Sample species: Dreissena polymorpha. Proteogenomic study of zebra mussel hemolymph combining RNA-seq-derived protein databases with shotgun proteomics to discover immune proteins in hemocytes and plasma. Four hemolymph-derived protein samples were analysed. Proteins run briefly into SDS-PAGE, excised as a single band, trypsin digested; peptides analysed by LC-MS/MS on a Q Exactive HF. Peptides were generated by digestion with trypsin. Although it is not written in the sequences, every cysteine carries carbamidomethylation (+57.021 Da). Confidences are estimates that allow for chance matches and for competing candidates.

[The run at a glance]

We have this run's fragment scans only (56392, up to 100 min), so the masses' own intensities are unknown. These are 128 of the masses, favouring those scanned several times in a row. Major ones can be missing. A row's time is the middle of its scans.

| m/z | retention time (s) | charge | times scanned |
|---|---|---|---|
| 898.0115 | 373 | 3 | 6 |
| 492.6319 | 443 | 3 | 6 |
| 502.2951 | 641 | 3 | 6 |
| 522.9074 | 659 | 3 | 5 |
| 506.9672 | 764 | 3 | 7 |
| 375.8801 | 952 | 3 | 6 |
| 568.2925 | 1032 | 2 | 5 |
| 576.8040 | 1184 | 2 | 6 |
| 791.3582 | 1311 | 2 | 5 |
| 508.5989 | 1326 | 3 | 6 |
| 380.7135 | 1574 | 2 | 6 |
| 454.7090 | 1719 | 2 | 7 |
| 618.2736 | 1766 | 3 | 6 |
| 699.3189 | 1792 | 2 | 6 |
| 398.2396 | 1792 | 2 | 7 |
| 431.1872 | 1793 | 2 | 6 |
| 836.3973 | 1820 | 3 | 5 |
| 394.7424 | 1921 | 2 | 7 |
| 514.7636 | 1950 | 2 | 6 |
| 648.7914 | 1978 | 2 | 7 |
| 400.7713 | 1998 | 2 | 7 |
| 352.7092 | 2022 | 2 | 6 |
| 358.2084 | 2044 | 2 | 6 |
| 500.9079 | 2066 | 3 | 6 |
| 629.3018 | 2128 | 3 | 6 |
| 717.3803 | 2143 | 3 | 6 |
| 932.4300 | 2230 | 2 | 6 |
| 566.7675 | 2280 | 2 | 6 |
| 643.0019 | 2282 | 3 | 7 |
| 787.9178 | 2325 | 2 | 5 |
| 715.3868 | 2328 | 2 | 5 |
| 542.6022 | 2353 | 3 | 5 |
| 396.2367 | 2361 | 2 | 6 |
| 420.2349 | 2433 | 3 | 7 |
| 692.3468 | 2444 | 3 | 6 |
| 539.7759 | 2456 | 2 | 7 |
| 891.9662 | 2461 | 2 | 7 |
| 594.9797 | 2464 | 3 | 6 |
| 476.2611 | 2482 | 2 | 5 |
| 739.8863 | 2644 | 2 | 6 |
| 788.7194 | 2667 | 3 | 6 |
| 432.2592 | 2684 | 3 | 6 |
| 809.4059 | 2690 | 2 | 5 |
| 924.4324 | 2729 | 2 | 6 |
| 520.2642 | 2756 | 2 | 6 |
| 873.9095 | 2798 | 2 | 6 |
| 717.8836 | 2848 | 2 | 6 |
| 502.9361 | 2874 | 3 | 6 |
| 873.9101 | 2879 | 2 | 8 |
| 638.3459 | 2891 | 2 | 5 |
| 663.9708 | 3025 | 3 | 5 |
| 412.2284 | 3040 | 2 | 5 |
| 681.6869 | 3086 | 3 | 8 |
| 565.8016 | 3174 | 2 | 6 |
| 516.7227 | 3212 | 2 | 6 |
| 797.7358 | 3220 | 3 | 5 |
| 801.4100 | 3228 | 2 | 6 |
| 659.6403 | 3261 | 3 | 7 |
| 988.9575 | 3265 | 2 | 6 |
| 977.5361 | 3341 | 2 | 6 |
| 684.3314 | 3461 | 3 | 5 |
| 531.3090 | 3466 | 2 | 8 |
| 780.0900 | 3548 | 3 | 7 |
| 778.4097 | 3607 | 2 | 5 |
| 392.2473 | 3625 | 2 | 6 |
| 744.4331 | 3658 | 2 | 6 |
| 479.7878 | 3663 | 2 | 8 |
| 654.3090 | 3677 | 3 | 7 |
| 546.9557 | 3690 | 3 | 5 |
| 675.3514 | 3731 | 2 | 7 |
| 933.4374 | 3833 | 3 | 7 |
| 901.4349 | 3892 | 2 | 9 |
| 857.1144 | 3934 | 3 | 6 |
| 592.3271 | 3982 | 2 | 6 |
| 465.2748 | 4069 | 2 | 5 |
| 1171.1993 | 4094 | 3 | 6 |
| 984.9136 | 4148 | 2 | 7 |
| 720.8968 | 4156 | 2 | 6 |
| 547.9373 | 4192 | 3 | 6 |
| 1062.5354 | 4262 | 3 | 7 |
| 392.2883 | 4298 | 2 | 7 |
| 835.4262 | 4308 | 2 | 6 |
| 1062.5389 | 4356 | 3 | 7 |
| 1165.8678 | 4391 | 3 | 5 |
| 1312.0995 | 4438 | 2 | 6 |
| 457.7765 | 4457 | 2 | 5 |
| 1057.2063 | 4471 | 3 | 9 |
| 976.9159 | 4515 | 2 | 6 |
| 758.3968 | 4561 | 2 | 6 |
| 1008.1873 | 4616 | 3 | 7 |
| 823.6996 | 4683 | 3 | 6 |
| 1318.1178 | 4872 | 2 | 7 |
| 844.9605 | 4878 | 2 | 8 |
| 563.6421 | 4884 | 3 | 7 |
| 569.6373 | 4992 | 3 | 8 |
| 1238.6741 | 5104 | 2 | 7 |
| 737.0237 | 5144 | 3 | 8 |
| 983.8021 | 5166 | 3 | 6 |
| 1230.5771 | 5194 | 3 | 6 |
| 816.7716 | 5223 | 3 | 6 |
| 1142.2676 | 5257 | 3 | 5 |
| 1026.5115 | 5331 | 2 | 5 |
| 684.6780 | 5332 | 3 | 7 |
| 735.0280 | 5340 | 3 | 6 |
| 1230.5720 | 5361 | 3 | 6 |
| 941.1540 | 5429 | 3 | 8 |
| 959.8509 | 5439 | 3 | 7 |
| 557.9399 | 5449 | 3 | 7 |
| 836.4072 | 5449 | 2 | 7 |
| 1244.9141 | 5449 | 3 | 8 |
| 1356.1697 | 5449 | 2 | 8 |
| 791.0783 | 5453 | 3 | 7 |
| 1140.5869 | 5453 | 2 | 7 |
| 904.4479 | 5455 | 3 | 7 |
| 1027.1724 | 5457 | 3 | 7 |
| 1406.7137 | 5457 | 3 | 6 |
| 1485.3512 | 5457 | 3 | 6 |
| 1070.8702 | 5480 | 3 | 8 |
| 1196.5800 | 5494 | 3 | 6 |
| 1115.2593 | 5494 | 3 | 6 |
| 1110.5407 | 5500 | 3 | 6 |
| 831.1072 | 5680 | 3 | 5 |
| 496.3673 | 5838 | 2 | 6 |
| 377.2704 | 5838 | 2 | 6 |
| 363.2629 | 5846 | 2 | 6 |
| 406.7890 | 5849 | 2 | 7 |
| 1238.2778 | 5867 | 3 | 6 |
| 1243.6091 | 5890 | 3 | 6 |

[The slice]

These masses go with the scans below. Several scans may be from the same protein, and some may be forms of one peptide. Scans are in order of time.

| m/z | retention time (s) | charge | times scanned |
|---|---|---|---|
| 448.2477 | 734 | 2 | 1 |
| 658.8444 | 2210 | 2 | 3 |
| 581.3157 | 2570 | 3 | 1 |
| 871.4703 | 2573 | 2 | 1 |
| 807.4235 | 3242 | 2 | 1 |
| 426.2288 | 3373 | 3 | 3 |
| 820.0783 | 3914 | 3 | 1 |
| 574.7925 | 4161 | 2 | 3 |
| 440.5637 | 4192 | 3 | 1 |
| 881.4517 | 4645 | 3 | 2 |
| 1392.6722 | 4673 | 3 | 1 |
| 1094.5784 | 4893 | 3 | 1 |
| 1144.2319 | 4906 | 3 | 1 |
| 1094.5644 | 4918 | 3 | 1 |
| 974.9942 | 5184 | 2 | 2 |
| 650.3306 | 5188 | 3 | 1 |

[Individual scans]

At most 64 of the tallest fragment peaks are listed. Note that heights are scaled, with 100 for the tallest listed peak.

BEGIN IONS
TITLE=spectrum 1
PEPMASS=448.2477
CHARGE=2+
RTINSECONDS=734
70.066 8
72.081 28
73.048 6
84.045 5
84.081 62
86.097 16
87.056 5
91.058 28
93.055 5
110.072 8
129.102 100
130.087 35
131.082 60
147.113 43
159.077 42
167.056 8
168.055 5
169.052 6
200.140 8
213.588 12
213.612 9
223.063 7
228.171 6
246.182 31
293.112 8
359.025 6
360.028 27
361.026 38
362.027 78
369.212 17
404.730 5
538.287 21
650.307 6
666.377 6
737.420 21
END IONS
Call: SAAKYEVK
ID confidence: confident
From: Protein disulfide-isomerase (DPMN_032325, A0A9D4M3R1)
Labelled peaks:
72.081  V immonium
84.045  E-H2O immonium
84.081  K-NH3 immonium
129.102  y1-H2O
130.087  y1-NH3
131.082  a2
147.113  y1
159.077  b2
200.140  AK internal
228.171  y2-H2O
246.182  y2
293.112  YE internal
369.212  y6++
404.730  y7++
538.287  y4
650.307  b6
666.377  y5
737.420  y6

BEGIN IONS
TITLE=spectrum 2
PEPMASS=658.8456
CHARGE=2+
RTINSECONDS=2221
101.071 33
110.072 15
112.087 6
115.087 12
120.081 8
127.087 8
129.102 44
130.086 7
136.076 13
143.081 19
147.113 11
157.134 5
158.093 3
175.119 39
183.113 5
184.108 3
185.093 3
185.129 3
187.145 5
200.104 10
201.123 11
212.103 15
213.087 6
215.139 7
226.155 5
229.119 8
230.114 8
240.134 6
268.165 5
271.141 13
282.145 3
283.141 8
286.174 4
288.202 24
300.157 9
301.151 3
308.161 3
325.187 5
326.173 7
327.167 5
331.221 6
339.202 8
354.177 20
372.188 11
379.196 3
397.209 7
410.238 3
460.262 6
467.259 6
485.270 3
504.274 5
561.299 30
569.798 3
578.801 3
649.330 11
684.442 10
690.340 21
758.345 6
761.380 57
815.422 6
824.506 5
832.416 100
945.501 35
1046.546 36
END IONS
Call: AAQTLAAEGSEIR
ID confidence: confident
From: Protein disulfide-isomerase (DPMN_032325, A0A9D4M3R1)
Labelled peaks:
101.071  Q immonium
112.087  R-NH3 immonium
115.087  a2
143.081  b2
157.134  LA-CO internal
158.093  y1-NH3
175.119  y1
185.129  LA internal
187.145  TL-CO internal
200.104  AQ internal
212.103  QT-H2O internal
215.139  TL internal
230.114  QT internal
268.165  TLA-H2O internal
271.141  b3
283.141  AQT-H2O internal
286.174  TLA internal
288.202  y2
301.151  AQT internal
354.177  b4-H2O
372.188  b4
467.259  b5-H2O
485.270  b5
504.274  y4
561.299  y5
578.801  y11-H2O++
690.340  y6
761.380  y7
832.416  y8
945.501  y9
1046.546  y10

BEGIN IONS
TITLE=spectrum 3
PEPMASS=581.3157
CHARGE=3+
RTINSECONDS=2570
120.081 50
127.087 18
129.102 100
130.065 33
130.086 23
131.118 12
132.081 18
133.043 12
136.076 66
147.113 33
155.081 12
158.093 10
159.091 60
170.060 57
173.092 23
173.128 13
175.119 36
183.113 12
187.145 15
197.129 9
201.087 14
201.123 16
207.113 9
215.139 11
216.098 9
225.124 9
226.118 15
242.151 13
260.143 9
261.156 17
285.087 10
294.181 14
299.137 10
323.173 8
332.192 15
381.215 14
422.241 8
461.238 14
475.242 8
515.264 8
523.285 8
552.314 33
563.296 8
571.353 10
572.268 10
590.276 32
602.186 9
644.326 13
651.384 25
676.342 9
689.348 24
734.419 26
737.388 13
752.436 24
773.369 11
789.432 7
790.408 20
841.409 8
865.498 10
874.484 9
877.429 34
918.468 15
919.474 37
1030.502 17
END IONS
Call: KTGPPAVTLSTVEEANK
ID confidence: confident
From: Protein disulfide-isomerase (DPMN_032325, A0A9D4M3R1)
Labelled peaks:
129.102  y1-H2O
130.086  y1-NH3
147.113  y1
261.156  y2
323.173  GPPA internal
332.192  y3
461.238  y4
552.314  b6
572.268  y5-H2O
590.276  y5
651.384  b7
689.348  y6
734.419  b8-H2O
752.436  b8
773.369  y7-NH3
790.408  y7
877.429  y8

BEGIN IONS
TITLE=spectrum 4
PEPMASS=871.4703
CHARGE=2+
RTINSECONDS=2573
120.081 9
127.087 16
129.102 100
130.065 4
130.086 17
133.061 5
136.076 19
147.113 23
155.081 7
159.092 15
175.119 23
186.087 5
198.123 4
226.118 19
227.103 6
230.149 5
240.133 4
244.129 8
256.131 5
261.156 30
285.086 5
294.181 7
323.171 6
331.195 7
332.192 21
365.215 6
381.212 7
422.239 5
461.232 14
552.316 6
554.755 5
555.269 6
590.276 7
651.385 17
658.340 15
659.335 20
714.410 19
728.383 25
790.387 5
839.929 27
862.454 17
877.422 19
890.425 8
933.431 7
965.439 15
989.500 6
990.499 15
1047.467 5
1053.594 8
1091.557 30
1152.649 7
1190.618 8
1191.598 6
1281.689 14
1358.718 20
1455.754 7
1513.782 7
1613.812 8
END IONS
Same neutral mass as scan 3, in a different charge state and at about the same time. Shared peaks include scan 3's b6, b7, y1, y2, y3, y4, y5 and y8.
Call: KTGPPAVTLSTVEEANK
ID confidence: confident
From: Protein disulfide-isomerase (DPMN_032325, A0A9D4M3R1)
Labelled peaks:
127.087  GP-CO internal
129.102  y1-H2O
130.086  y1-NH3
147.113  y1
155.081  GP internal
186.087  AN internal
230.149  b2
244.129  y2-NH3
261.156  y2
323.171  GPPA internal
332.192  y3
365.215  PPAV internal
461.232  y4
552.316  b6
590.276  y5
651.385  b7
728.383  y14++
790.387  y7
862.454  prec-H2O++
877.422  y8
990.499  y9
1053.594  b11
1091.557  y10
1152.649  b12
1190.618  y11
1281.689  b13
1358.718  y13
1455.754  y14
1613.812  y16

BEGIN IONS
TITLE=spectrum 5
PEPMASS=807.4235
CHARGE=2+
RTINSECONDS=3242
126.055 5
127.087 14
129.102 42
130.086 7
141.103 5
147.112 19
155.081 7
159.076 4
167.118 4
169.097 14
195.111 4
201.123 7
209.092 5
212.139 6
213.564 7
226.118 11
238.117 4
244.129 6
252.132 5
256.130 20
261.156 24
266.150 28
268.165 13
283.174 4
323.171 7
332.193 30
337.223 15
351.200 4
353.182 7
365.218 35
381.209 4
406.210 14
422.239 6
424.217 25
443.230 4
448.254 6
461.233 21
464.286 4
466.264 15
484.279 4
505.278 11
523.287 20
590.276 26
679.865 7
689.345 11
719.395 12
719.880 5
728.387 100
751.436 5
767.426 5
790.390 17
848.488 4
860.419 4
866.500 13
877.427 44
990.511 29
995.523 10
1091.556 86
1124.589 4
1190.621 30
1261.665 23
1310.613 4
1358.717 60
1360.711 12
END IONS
Against scan 3, the neutral mass is about 128.09 Da lighter. Recurring here: scan 3's y1, y2, y3, y4, y5, y6 and y8. Shifted by that mass: that scan's b6 to 424.217 (b5 here), b7 to 523.287 (b6 here).
Call: TGPPAVTLSTVEEANK
ID confidence: confident
From: Protein disulfide-isomerase (DPMN_032325, A0A9D4M3R1)
Labelled peaks:
127.087  GP-CO internal
129.102  y1-H2O
130.086  y1-NH3
141.103  PA-CO internal
147.112  y1
155.081  GP internal
159.076  b2
167.118  PP-CO internal
169.097  PA internal
195.111  PP internal
201.123  VT internal
238.117  b3-H2O
244.129  y2-NH3
252.132  GPP internal
256.130  b3
261.156  y2
266.150  PPA internal
268.165  PAV internal
323.171  GPPA internal
332.193  y3
353.182  b4
365.218  PPAV internal
406.210  b5-H2O
424.217  b5
443.230  y4-H2O
461.233  y4
466.264  PPAVT internal
505.278  b6-H2O
523.287  b6
590.276  y5
679.865  y13++
689.345  y6
719.880  y14-NH3++
728.387  y14++
790.390  y7
877.427  y8
990.511  y9
1091.556  y10
1190.621  y11
1261.665  y12
1358.717  y13

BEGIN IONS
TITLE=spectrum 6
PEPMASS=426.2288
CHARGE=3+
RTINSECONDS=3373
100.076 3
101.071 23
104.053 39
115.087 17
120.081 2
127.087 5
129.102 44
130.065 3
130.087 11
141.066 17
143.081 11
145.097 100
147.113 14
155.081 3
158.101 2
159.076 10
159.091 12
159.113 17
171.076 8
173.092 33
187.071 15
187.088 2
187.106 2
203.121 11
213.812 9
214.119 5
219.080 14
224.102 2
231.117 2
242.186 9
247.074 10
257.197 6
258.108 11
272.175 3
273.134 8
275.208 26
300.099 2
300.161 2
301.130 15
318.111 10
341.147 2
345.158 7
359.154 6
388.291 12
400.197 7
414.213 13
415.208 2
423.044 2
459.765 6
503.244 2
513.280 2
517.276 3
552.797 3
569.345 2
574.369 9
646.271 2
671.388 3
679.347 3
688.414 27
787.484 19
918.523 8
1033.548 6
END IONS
Call: TAADMVNWLKK
ID confidence: confident
From: Protein disulfide-isomerase (DPMN_032325, A0A9D4M3R1)
Labelled peaks:
104.053  M immonium
115.087  AA-CO internal
129.102  y1-H2O
130.087  y1-NH3
143.081  AA internal
145.097  a2
147.113  y1
155.081  b2-H2O
159.076  AD-CO internal
159.091  W immonium
173.092  b2
187.071  AD internal
203.121  MV-CO internal
214.119  VN internal
219.080  DM-CO internal
231.117  MV internal
242.186  LK internal
247.074  DM internal
257.197  y2-H2O
258.108  AAD internal
273.134  NW-CO internal
275.208  y2
301.130  NW internal
318.111  ADM internal
341.147  b4-H2O
345.158  MVN internal
359.154  b4
388.291  y3
400.197  VNW internal
414.213  NWL internal
459.765  y7++
513.280  VNWL internal
517.276  y8++
552.797  y9++
574.369  y4
671.388  y5-NH3
688.414  y5
787.484  y6
918.523  y7
1033.548  y8

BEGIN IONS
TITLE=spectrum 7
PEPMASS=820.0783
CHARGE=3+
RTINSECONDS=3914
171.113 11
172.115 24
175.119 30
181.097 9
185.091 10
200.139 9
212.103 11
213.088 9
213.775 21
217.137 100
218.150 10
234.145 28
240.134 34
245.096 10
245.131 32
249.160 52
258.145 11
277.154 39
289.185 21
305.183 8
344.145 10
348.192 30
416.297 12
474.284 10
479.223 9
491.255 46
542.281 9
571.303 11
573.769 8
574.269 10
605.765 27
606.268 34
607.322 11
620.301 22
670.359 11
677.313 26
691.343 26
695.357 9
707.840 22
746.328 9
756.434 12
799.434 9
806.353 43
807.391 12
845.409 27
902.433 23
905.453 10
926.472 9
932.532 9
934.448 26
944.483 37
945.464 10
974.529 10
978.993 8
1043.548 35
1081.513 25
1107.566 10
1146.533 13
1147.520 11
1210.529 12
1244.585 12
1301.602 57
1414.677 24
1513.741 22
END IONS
Call: MIEKDEVVVIGYFKEADSDAAK picked at isotope +1
ID confidence: confident
From: Protein disulfide-isomerase (DPMN_032325, A0A9D4M3R1)
Labelled peaks:
171.113  IG internal
200.139  y2-H2O
217.137  a2
218.150  y2
240.134  EK-H2O internal
245.131  b2
258.145  EK internal
289.185  y3
344.145  DEV internal
491.255  y5
606.268  y6
607.322  b11++
677.313  y7
695.357  y19+++
707.840  y13++
746.328  b6
806.353  y8
845.409  b7
926.472  b16++
934.448  y9
944.483  b8
1043.548  b9
1081.513  y10
1244.585  y11
1301.602  y12
1414.677  y13
1513.741  y14

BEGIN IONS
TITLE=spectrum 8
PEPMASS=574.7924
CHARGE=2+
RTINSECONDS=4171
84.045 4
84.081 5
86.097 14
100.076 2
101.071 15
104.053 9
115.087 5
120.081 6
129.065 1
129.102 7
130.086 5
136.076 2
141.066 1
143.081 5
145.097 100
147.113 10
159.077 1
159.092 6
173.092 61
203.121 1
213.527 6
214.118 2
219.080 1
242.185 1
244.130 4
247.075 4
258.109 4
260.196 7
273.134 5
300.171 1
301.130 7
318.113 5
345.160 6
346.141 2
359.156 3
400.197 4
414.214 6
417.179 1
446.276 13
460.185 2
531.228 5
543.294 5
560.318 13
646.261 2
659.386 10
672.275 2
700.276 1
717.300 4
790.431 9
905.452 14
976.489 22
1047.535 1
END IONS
Against scan 6, this peptide measures about 128.09 Da lighter. Recurring here: that scan's b2, b4 and y1. Moved by the same mass: that scan's y3 to 260.196 (y2 here), y4 to 446.276 (y3 here), y5 to 560.318 (y4 here), y6 to 659.386 (y5 here), y7 to 790.431 (y6 here).
Call: TAADMVNWLK
ID confidence: confident
From: Protein disulfide-isomerase (DPMN_032325, A0A9D4M3R1)
Labelled peaks:
84.081  K-NH3 immonium
86.097  L/I immonium
104.053  M immonium
115.087  AA-CO internal
129.102  y1-H2O
130.086  y1-NH3
143.081  AA internal
145.097  a2
147.113  y1
159.092  W immonium
173.092  b2
214.118  VN internal
219.080  DM-CO internal
242.185  y2-H2O
244.130  b3
247.075  DM internal
258.109  AAD internal
260.196  y2
273.134  NW-CO internal
300.171  WL internal
301.130  NW internal
318.113  ADM internal
345.160  MVN internal
346.141  DMV internal
359.156  b4
400.197  VNW internal
414.214  NWL internal
417.179  ADMV internal
446.276  y3
460.185  DMVN internal
543.294  y4-NH3
560.318  y4
659.386  y5
790.431  y6
905.452  y7
976.489  y8
1047.535  y9

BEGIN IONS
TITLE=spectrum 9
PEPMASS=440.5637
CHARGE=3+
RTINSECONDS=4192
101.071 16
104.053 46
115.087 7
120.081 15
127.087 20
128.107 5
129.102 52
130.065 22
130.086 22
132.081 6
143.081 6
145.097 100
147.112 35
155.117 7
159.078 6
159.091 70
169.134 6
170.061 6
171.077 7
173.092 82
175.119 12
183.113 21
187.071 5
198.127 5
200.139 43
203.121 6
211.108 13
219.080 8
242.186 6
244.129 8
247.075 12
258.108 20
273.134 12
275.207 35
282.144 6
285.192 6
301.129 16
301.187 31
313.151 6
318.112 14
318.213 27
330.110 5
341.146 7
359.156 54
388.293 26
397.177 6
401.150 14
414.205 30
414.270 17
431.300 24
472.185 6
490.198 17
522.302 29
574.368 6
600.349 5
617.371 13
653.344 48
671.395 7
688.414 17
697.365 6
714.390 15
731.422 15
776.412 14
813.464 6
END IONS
Relative to scan 6, the neutral mass is about 43.00 Da heavier. Recurring here: scan 6's b2, b4 and y1. Moved by the same mass: scan 6's y2 to 318.213, y3 to 431.300, y4 to 617.371, y5 to 731.422.
Call: TAADMVNWLK(carb)K
ID confidence: probable
From: Protein disulfide-isomerase (DPMN_032325, A0A9D4M3R1)
Labelled peaks:
104.053  M immonium
115.087  AA-CO internal
129.102  y1-H2O
130.086  y1-NH3
143.081  AA internal
145.097  a2
147.112  y1
159.078  AD-CO internal
159.091  W immonium
173.092  b2
187.071  AD internal
219.080  DM-CO internal
244.129  b3
247.075  DM internal
258.108  AAD internal
273.134  NW-CO internal
285.192  LK(carb) internal
301.129  NW internal
301.187  y2-NH3
318.112  ADM internal
318.213  y2
341.146  b4-H2O
359.156  b4
414.270  y3-NH3
431.300  y3
472.185  b5-H2O
490.198  b5
600.349  y4-NH3
617.371  y4
714.390  y5-NH3
731.422  y5
813.464  y6-NH3

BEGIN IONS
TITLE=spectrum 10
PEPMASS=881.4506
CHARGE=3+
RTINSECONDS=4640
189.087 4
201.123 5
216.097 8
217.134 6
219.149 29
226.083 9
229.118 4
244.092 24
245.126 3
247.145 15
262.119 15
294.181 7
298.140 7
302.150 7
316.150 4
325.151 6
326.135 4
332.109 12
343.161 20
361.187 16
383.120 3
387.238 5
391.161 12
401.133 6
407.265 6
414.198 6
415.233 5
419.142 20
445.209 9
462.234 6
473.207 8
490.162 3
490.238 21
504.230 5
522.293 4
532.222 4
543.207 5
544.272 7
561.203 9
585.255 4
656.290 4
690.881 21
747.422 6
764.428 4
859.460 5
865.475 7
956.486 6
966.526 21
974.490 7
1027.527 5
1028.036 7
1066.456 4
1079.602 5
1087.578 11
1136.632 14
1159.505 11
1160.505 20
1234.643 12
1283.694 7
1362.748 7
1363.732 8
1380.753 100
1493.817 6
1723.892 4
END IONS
Call: VFNEVAASTDDIPFGITTNKDLFK
ID confidence: confident
From: Protein disulfide-isomerase (DPMN_032325, A0A9D4M3R1)
Labelled peaks:
189.087  ST internal
201.123  EV-CO internal
216.097  TN internal
217.134  PF-CO internal
219.149  a2
226.083  NE-H2O internal
229.118  EV internal
244.092  NE internal
245.126  PF internal
247.145  b2
262.119  FN internal
294.181  y2
302.150  PFG internal
325.151  NEV-H2O internal
332.109  TDD internal
343.161  NEV internal
361.187  b3
391.161  FNE internal
407.265  y3
414.198  NEVA internal
415.233  IPFG internal
419.142  STDD internal
473.207  b4-NH3
522.293  y4
690.881  y12++
747.422  y13++
764.428  y6
865.475  y7
956.486  y17++
966.526  y8
1027.527  y19++
1028.036  y19++ isotope
1079.602  y9
1136.632  y10
1283.694  y11
1362.748  y12-H2O
1363.732  y12-NH3
1380.753  y12
1723.892  y15

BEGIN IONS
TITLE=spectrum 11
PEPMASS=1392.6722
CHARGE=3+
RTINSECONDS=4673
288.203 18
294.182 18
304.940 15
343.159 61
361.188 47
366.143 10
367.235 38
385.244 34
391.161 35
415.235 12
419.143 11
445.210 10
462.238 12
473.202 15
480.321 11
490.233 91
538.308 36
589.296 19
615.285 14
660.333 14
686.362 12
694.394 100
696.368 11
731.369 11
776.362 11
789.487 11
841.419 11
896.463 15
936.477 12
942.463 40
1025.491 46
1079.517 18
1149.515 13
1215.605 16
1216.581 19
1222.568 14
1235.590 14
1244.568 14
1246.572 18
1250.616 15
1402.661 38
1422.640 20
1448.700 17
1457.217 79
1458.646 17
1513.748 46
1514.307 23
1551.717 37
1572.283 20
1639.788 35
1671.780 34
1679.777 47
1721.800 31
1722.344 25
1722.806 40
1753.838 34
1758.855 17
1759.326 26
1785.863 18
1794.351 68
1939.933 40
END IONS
Call: VFNEVAASTDDIPFGITTNKDLFKEHEMESDGVMLFK picked at isotope +1
ID confidence: probable
From: Protein disulfide-isomerase (DPMN_032325, A0A9D4M3R1)
Labelled peaks:
294.182  y2
343.159  NEV internal
361.188  b3
391.161  FNE internal
415.235  IPFG internal
419.143  STDD internal
462.238  a4
473.202  b4-NH3
490.233  b4
538.308  y4
589.296  b5
660.333  b6
694.394  y6
731.369  b7
896.463  y8
1025.491  y9
1149.515  b11
1244.568  b12-H2O
1422.640  y12
1448.700  y25-NH3++
1457.217  y25++
1513.748  y26++
1679.777  y14
1722.806  y30++
1939.933  y16

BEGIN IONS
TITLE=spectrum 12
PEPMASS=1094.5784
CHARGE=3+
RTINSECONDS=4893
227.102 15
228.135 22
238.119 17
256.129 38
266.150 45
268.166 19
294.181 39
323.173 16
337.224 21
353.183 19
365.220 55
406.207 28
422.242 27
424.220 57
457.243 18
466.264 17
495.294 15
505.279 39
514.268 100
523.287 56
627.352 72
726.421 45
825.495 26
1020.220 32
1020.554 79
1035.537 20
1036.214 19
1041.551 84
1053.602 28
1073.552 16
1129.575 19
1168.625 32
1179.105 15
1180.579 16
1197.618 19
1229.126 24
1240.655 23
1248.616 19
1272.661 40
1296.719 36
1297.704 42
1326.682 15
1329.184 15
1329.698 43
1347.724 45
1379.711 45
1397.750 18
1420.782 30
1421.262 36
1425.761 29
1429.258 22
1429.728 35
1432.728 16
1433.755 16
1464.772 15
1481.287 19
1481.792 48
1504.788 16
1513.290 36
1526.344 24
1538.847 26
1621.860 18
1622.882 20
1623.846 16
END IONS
Call: TGPPAVTLSTVEEANKM(ox)IEKDEVVVIGYFK picked at isotope +1
ID confidence: confident
From: Protein disulfide-isomerase (DPMN_032325, A0A9D4M3R1)
Labelled peaks:
228.135  a3
238.119  b3-H2O
256.129  b3
266.150  PPA internal
268.166  PAV internal
294.181  y2
323.173  GPPA internal
353.183  b4
365.220  PPAV internal
406.207  b5-H2O
424.220  b5
457.243  y3
466.264  PPAVT internal
495.294  a6
505.279  b6-H2O
514.268  y4
523.287  b6
627.352  y5
726.421  y6
825.495  y7
1041.551  y28+++
1053.602  y9
1168.625  y10
1229.126  y21++
1240.655  y22-CH4SO++
1272.661  y22++
1296.719  y11
1329.184  y23++
1347.724  y24-CH4SO++
1379.711  y24++
1425.761  y12
1429.258  y25++
1464.772  y26++
1481.287  y27-CH4SO++
1481.792  y27-CH4SO++ isotope
1504.788  y27-NH3++
1513.290  y27++
1538.847  y13

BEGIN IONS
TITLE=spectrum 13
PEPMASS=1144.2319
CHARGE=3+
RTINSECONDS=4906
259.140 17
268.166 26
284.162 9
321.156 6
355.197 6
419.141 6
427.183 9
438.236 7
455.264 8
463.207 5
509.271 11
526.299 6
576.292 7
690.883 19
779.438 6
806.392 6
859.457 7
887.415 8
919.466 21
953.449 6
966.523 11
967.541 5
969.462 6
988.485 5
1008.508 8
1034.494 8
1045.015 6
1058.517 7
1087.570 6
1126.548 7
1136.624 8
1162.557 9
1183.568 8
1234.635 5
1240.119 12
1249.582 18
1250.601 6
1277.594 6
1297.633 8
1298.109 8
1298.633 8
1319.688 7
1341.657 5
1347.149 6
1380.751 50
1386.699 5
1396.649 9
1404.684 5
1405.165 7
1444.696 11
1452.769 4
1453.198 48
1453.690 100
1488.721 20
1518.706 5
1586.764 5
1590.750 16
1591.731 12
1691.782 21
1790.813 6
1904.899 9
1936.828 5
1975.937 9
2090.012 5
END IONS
Call: EADSDAAKVFNEVAASTDDIPFGITTNKDLFK picked at isotope +1
ID confidence: possible
From: Protein disulfide-isomerase (DPMN_032325, A0A9D4M3R1), if the peptide is right
Labelled peaks:
690.883  y12++
887.415  b9
966.523  y8
1034.494  b10
1136.624  y10
1380.751  y12
1518.706  b15
1936.828  b19

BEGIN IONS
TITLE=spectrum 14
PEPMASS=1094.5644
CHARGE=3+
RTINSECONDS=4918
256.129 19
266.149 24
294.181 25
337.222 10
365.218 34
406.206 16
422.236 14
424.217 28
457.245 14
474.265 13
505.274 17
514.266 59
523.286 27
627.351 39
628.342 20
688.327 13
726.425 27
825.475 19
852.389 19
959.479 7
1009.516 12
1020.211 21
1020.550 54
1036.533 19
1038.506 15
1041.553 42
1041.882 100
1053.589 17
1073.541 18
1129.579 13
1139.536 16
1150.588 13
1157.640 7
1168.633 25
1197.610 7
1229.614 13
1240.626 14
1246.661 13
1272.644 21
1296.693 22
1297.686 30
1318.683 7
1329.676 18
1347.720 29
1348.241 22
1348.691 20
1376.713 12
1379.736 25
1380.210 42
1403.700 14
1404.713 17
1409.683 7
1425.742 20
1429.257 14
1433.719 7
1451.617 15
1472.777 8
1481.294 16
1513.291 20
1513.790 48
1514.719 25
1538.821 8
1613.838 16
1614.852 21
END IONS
Compared with scan 5, this peptide measures about 1667.84 Da heavier. Shared peaks include scan 5's b3, b5 and b6. Shifted by that mass, divided by the ion's charge: that scan's y13++ to 1513.790 (y27++ here).
Call: TGPPAVTLSTVEEAN(deam)KM(ox)IEKDEVVVIGYFK
ID confidence: likely
From: Protein disulfide-isomerase (DPMN_032325, A0A9D4M3R1), if the peptide is right
Labelled peaks:
256.129  b3
266.149  PPA internal
294.181  y2
365.218  PPAV internal
406.206  b5-H2O
424.217  b5
457.245  y3
505.274  b6-H2O
514.266  y4
523.286  b6
627.351  y5
726.425  y6
825.475  y7
1041.882  y28+++
1053.589  y9
1129.579  y19++
1168.633  y10
1229.614  y21++
1297.686  y23-CH4SO++
1329.676  y23++
1380.210  y24++
1404.713  b27-NH3++
1425.742  y12
1513.790  y27++
1538.821  y13

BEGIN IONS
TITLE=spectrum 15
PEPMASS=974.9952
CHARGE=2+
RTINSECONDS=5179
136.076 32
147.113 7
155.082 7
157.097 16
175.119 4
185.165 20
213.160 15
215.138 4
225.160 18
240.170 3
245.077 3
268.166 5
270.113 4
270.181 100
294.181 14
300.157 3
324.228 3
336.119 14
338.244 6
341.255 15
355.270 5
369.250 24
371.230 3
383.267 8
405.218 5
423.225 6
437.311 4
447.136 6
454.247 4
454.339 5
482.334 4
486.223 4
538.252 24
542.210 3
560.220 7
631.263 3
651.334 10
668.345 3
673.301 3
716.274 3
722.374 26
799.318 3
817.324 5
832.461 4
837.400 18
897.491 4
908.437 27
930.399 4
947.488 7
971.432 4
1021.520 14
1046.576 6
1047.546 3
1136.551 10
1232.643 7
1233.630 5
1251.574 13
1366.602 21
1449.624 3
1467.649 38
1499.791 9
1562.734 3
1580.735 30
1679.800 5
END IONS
Call: GVLVLTDDDIADAIDEFK
ID confidence: confident
From: Protein disulfide-isomerase (DPMN_032325, A0A9D4M3R1)
Labelled peaks:
147.113  y1
157.097  b2
185.165  VL-CO internal
213.160  VL internal
215.138  LT internal
245.077  DE internal
270.181  b3
294.181  y2
300.157  DIA internal
341.255  a4
369.250  b4
405.218  y3-H2O
423.225  y3
447.136  TDDD internal
454.339  a5
482.334  b5
538.252  y4
651.334  y5
722.374  y6
837.400  y7
908.437  y8
1021.520  y9
1136.551  y10
1251.574  y11
1366.602  y12
1467.649  y13
1562.734  y14-H2O
1580.735  y14
1679.800  y15

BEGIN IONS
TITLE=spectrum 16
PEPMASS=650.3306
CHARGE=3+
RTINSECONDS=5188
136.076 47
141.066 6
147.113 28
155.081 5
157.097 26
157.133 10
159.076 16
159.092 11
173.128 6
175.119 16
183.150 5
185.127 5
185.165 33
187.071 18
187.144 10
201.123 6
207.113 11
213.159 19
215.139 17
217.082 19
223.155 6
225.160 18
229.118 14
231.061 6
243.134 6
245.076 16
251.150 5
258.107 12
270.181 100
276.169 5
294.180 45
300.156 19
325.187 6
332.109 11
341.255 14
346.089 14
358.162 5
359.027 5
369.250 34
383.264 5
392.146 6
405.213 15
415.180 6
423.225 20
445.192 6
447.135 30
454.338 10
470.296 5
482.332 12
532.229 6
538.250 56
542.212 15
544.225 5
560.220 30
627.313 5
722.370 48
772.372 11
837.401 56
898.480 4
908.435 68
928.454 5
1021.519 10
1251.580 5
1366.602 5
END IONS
The same neutral mass as scan 15, in a different charge state and at about the same time. The peaks in common include that scan's y3, y4, y6, y7, y8, y9, y11 and y12.
Call: GVLVLTDDDIADAIDEFK
ID confidence: confident
From: Protein disulfide-isomerase (DPMN_032325, A0A9D4M3R1)
Labelled peaks:
147.113  y1
157.097  b2
157.133  IA-CO internal
159.076  AD-CO internal
185.127  IA internal
185.165  VL-CO internal
187.071  AD internal
187.144  LT-CO internal
201.123  DI-CO internal
213.159  VL internal
215.139  LT internal
217.082  TD internal
229.118  DI internal
231.061  DD internal
245.076  DE internal
258.107  ADA internal
270.181  b3
276.169  y2-H2O
294.180  y2
300.156  DIA internal
332.109  TDD internal
341.255  a4
346.089  DDD internal
358.162  IDE internal
369.250  b4
392.146  DEF internal
405.213  y3-H2O
415.180  DDIA internal
423.225  y3
445.192  LTDD internal
447.135  TDDD internal
454.338  a5
482.332  b5
538.250  y4
722.370  y6
837.401  y7
908.435  y8
928.454  b9
1021.519  y9
1251.580  y11
1366.602  y12

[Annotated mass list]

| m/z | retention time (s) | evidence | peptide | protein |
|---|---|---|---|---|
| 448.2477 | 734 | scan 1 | SAAKYEVK | Protein disulfide-isomerase (A0A9D4M3R1) |
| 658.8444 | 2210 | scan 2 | AAQTLAAEGSEIR | Protein disulfide-isomerase (A0A9D4M3R1) |
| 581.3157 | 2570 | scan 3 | KTGPPAVTLSTVEEANK | Protein disulfide-isomerase (A0A9D4M3R1) |
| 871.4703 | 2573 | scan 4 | KTGPPAVTLSTVEEANK | Protein disulfide-isomerase (A0A9D4M3R1) |
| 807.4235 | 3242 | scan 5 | TGPPAVTLSTVEEANK | Protein disulfide-isomerase (A0A9D4M3R1) |
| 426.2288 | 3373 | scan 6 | TAADMVNWLKK | Protein disulfide-isomerase (A0A9D4M3R1) |
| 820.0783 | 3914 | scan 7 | MIEKDEVVVIGYFKEADSDAAK picked at isotope +1 | Protein disulfide-isomerase (A0A9D4M3R1) |
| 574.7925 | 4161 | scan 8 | TAADMVNWLK | Protein disulfide-isomerase (A0A9D4M3R1) |
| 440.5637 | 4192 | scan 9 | TAADMVNWLK(carb)K | Protein disulfide-isomerase (A0A9D4M3R1) |
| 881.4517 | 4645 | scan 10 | VFNEVAASTDDIPFGITTNKDLFK | Protein disulfide-isomerase (A0A9D4M3R1) |
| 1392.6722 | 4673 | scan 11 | VFNEVAASTDDIPFGITTNKDLFKEHEMESDGVMLFK picked at isotope +1 | Protein disulfide-isomerase (A0A9D4M3R1) |
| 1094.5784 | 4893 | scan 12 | TGPPAVTLSTVEEANKM(ox)IEKDEVVVIGYFK picked at isotope +1 | Protein disulfide-isomerase (A0A9D4M3R1) |
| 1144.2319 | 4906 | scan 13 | EADSDAAKVFNEVAASTDDIPFGITTNKDLFK picked at isotope +1 (uncertain) | Protein disulfide-isomerase (A0A9D4M3R1), if the peptide is right |
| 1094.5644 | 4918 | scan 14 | TGPPAVTLSTVEEAN(deam)KM(ox)IEKDEVVVIGYFK (uncertain) | Protein disulfide-isomerase (A0A9D4M3R1), if the peptide is right |
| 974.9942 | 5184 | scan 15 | GVLVLTDDDIADAIDEFK | Protein disulfide-isomerase (A0A9D4M3R1) |
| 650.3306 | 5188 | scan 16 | GVLVLTDDDIADAIDEFK | Protein disulfide-isomerase (A0A9D4M3R1) |

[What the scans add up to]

- Scans 1, 2, 3, 4, 5, 6, 7, 8, 9, 10, 11, 12, 15 and 16: 11 peptides of Protein disulfide-isomerase (DPMN_032325, A0A9D4M3R1). These scans cover residues 25-42, 66-78, 90-97 and 118-204 of its 505 residues. Scans 13 and 14 may belong here too.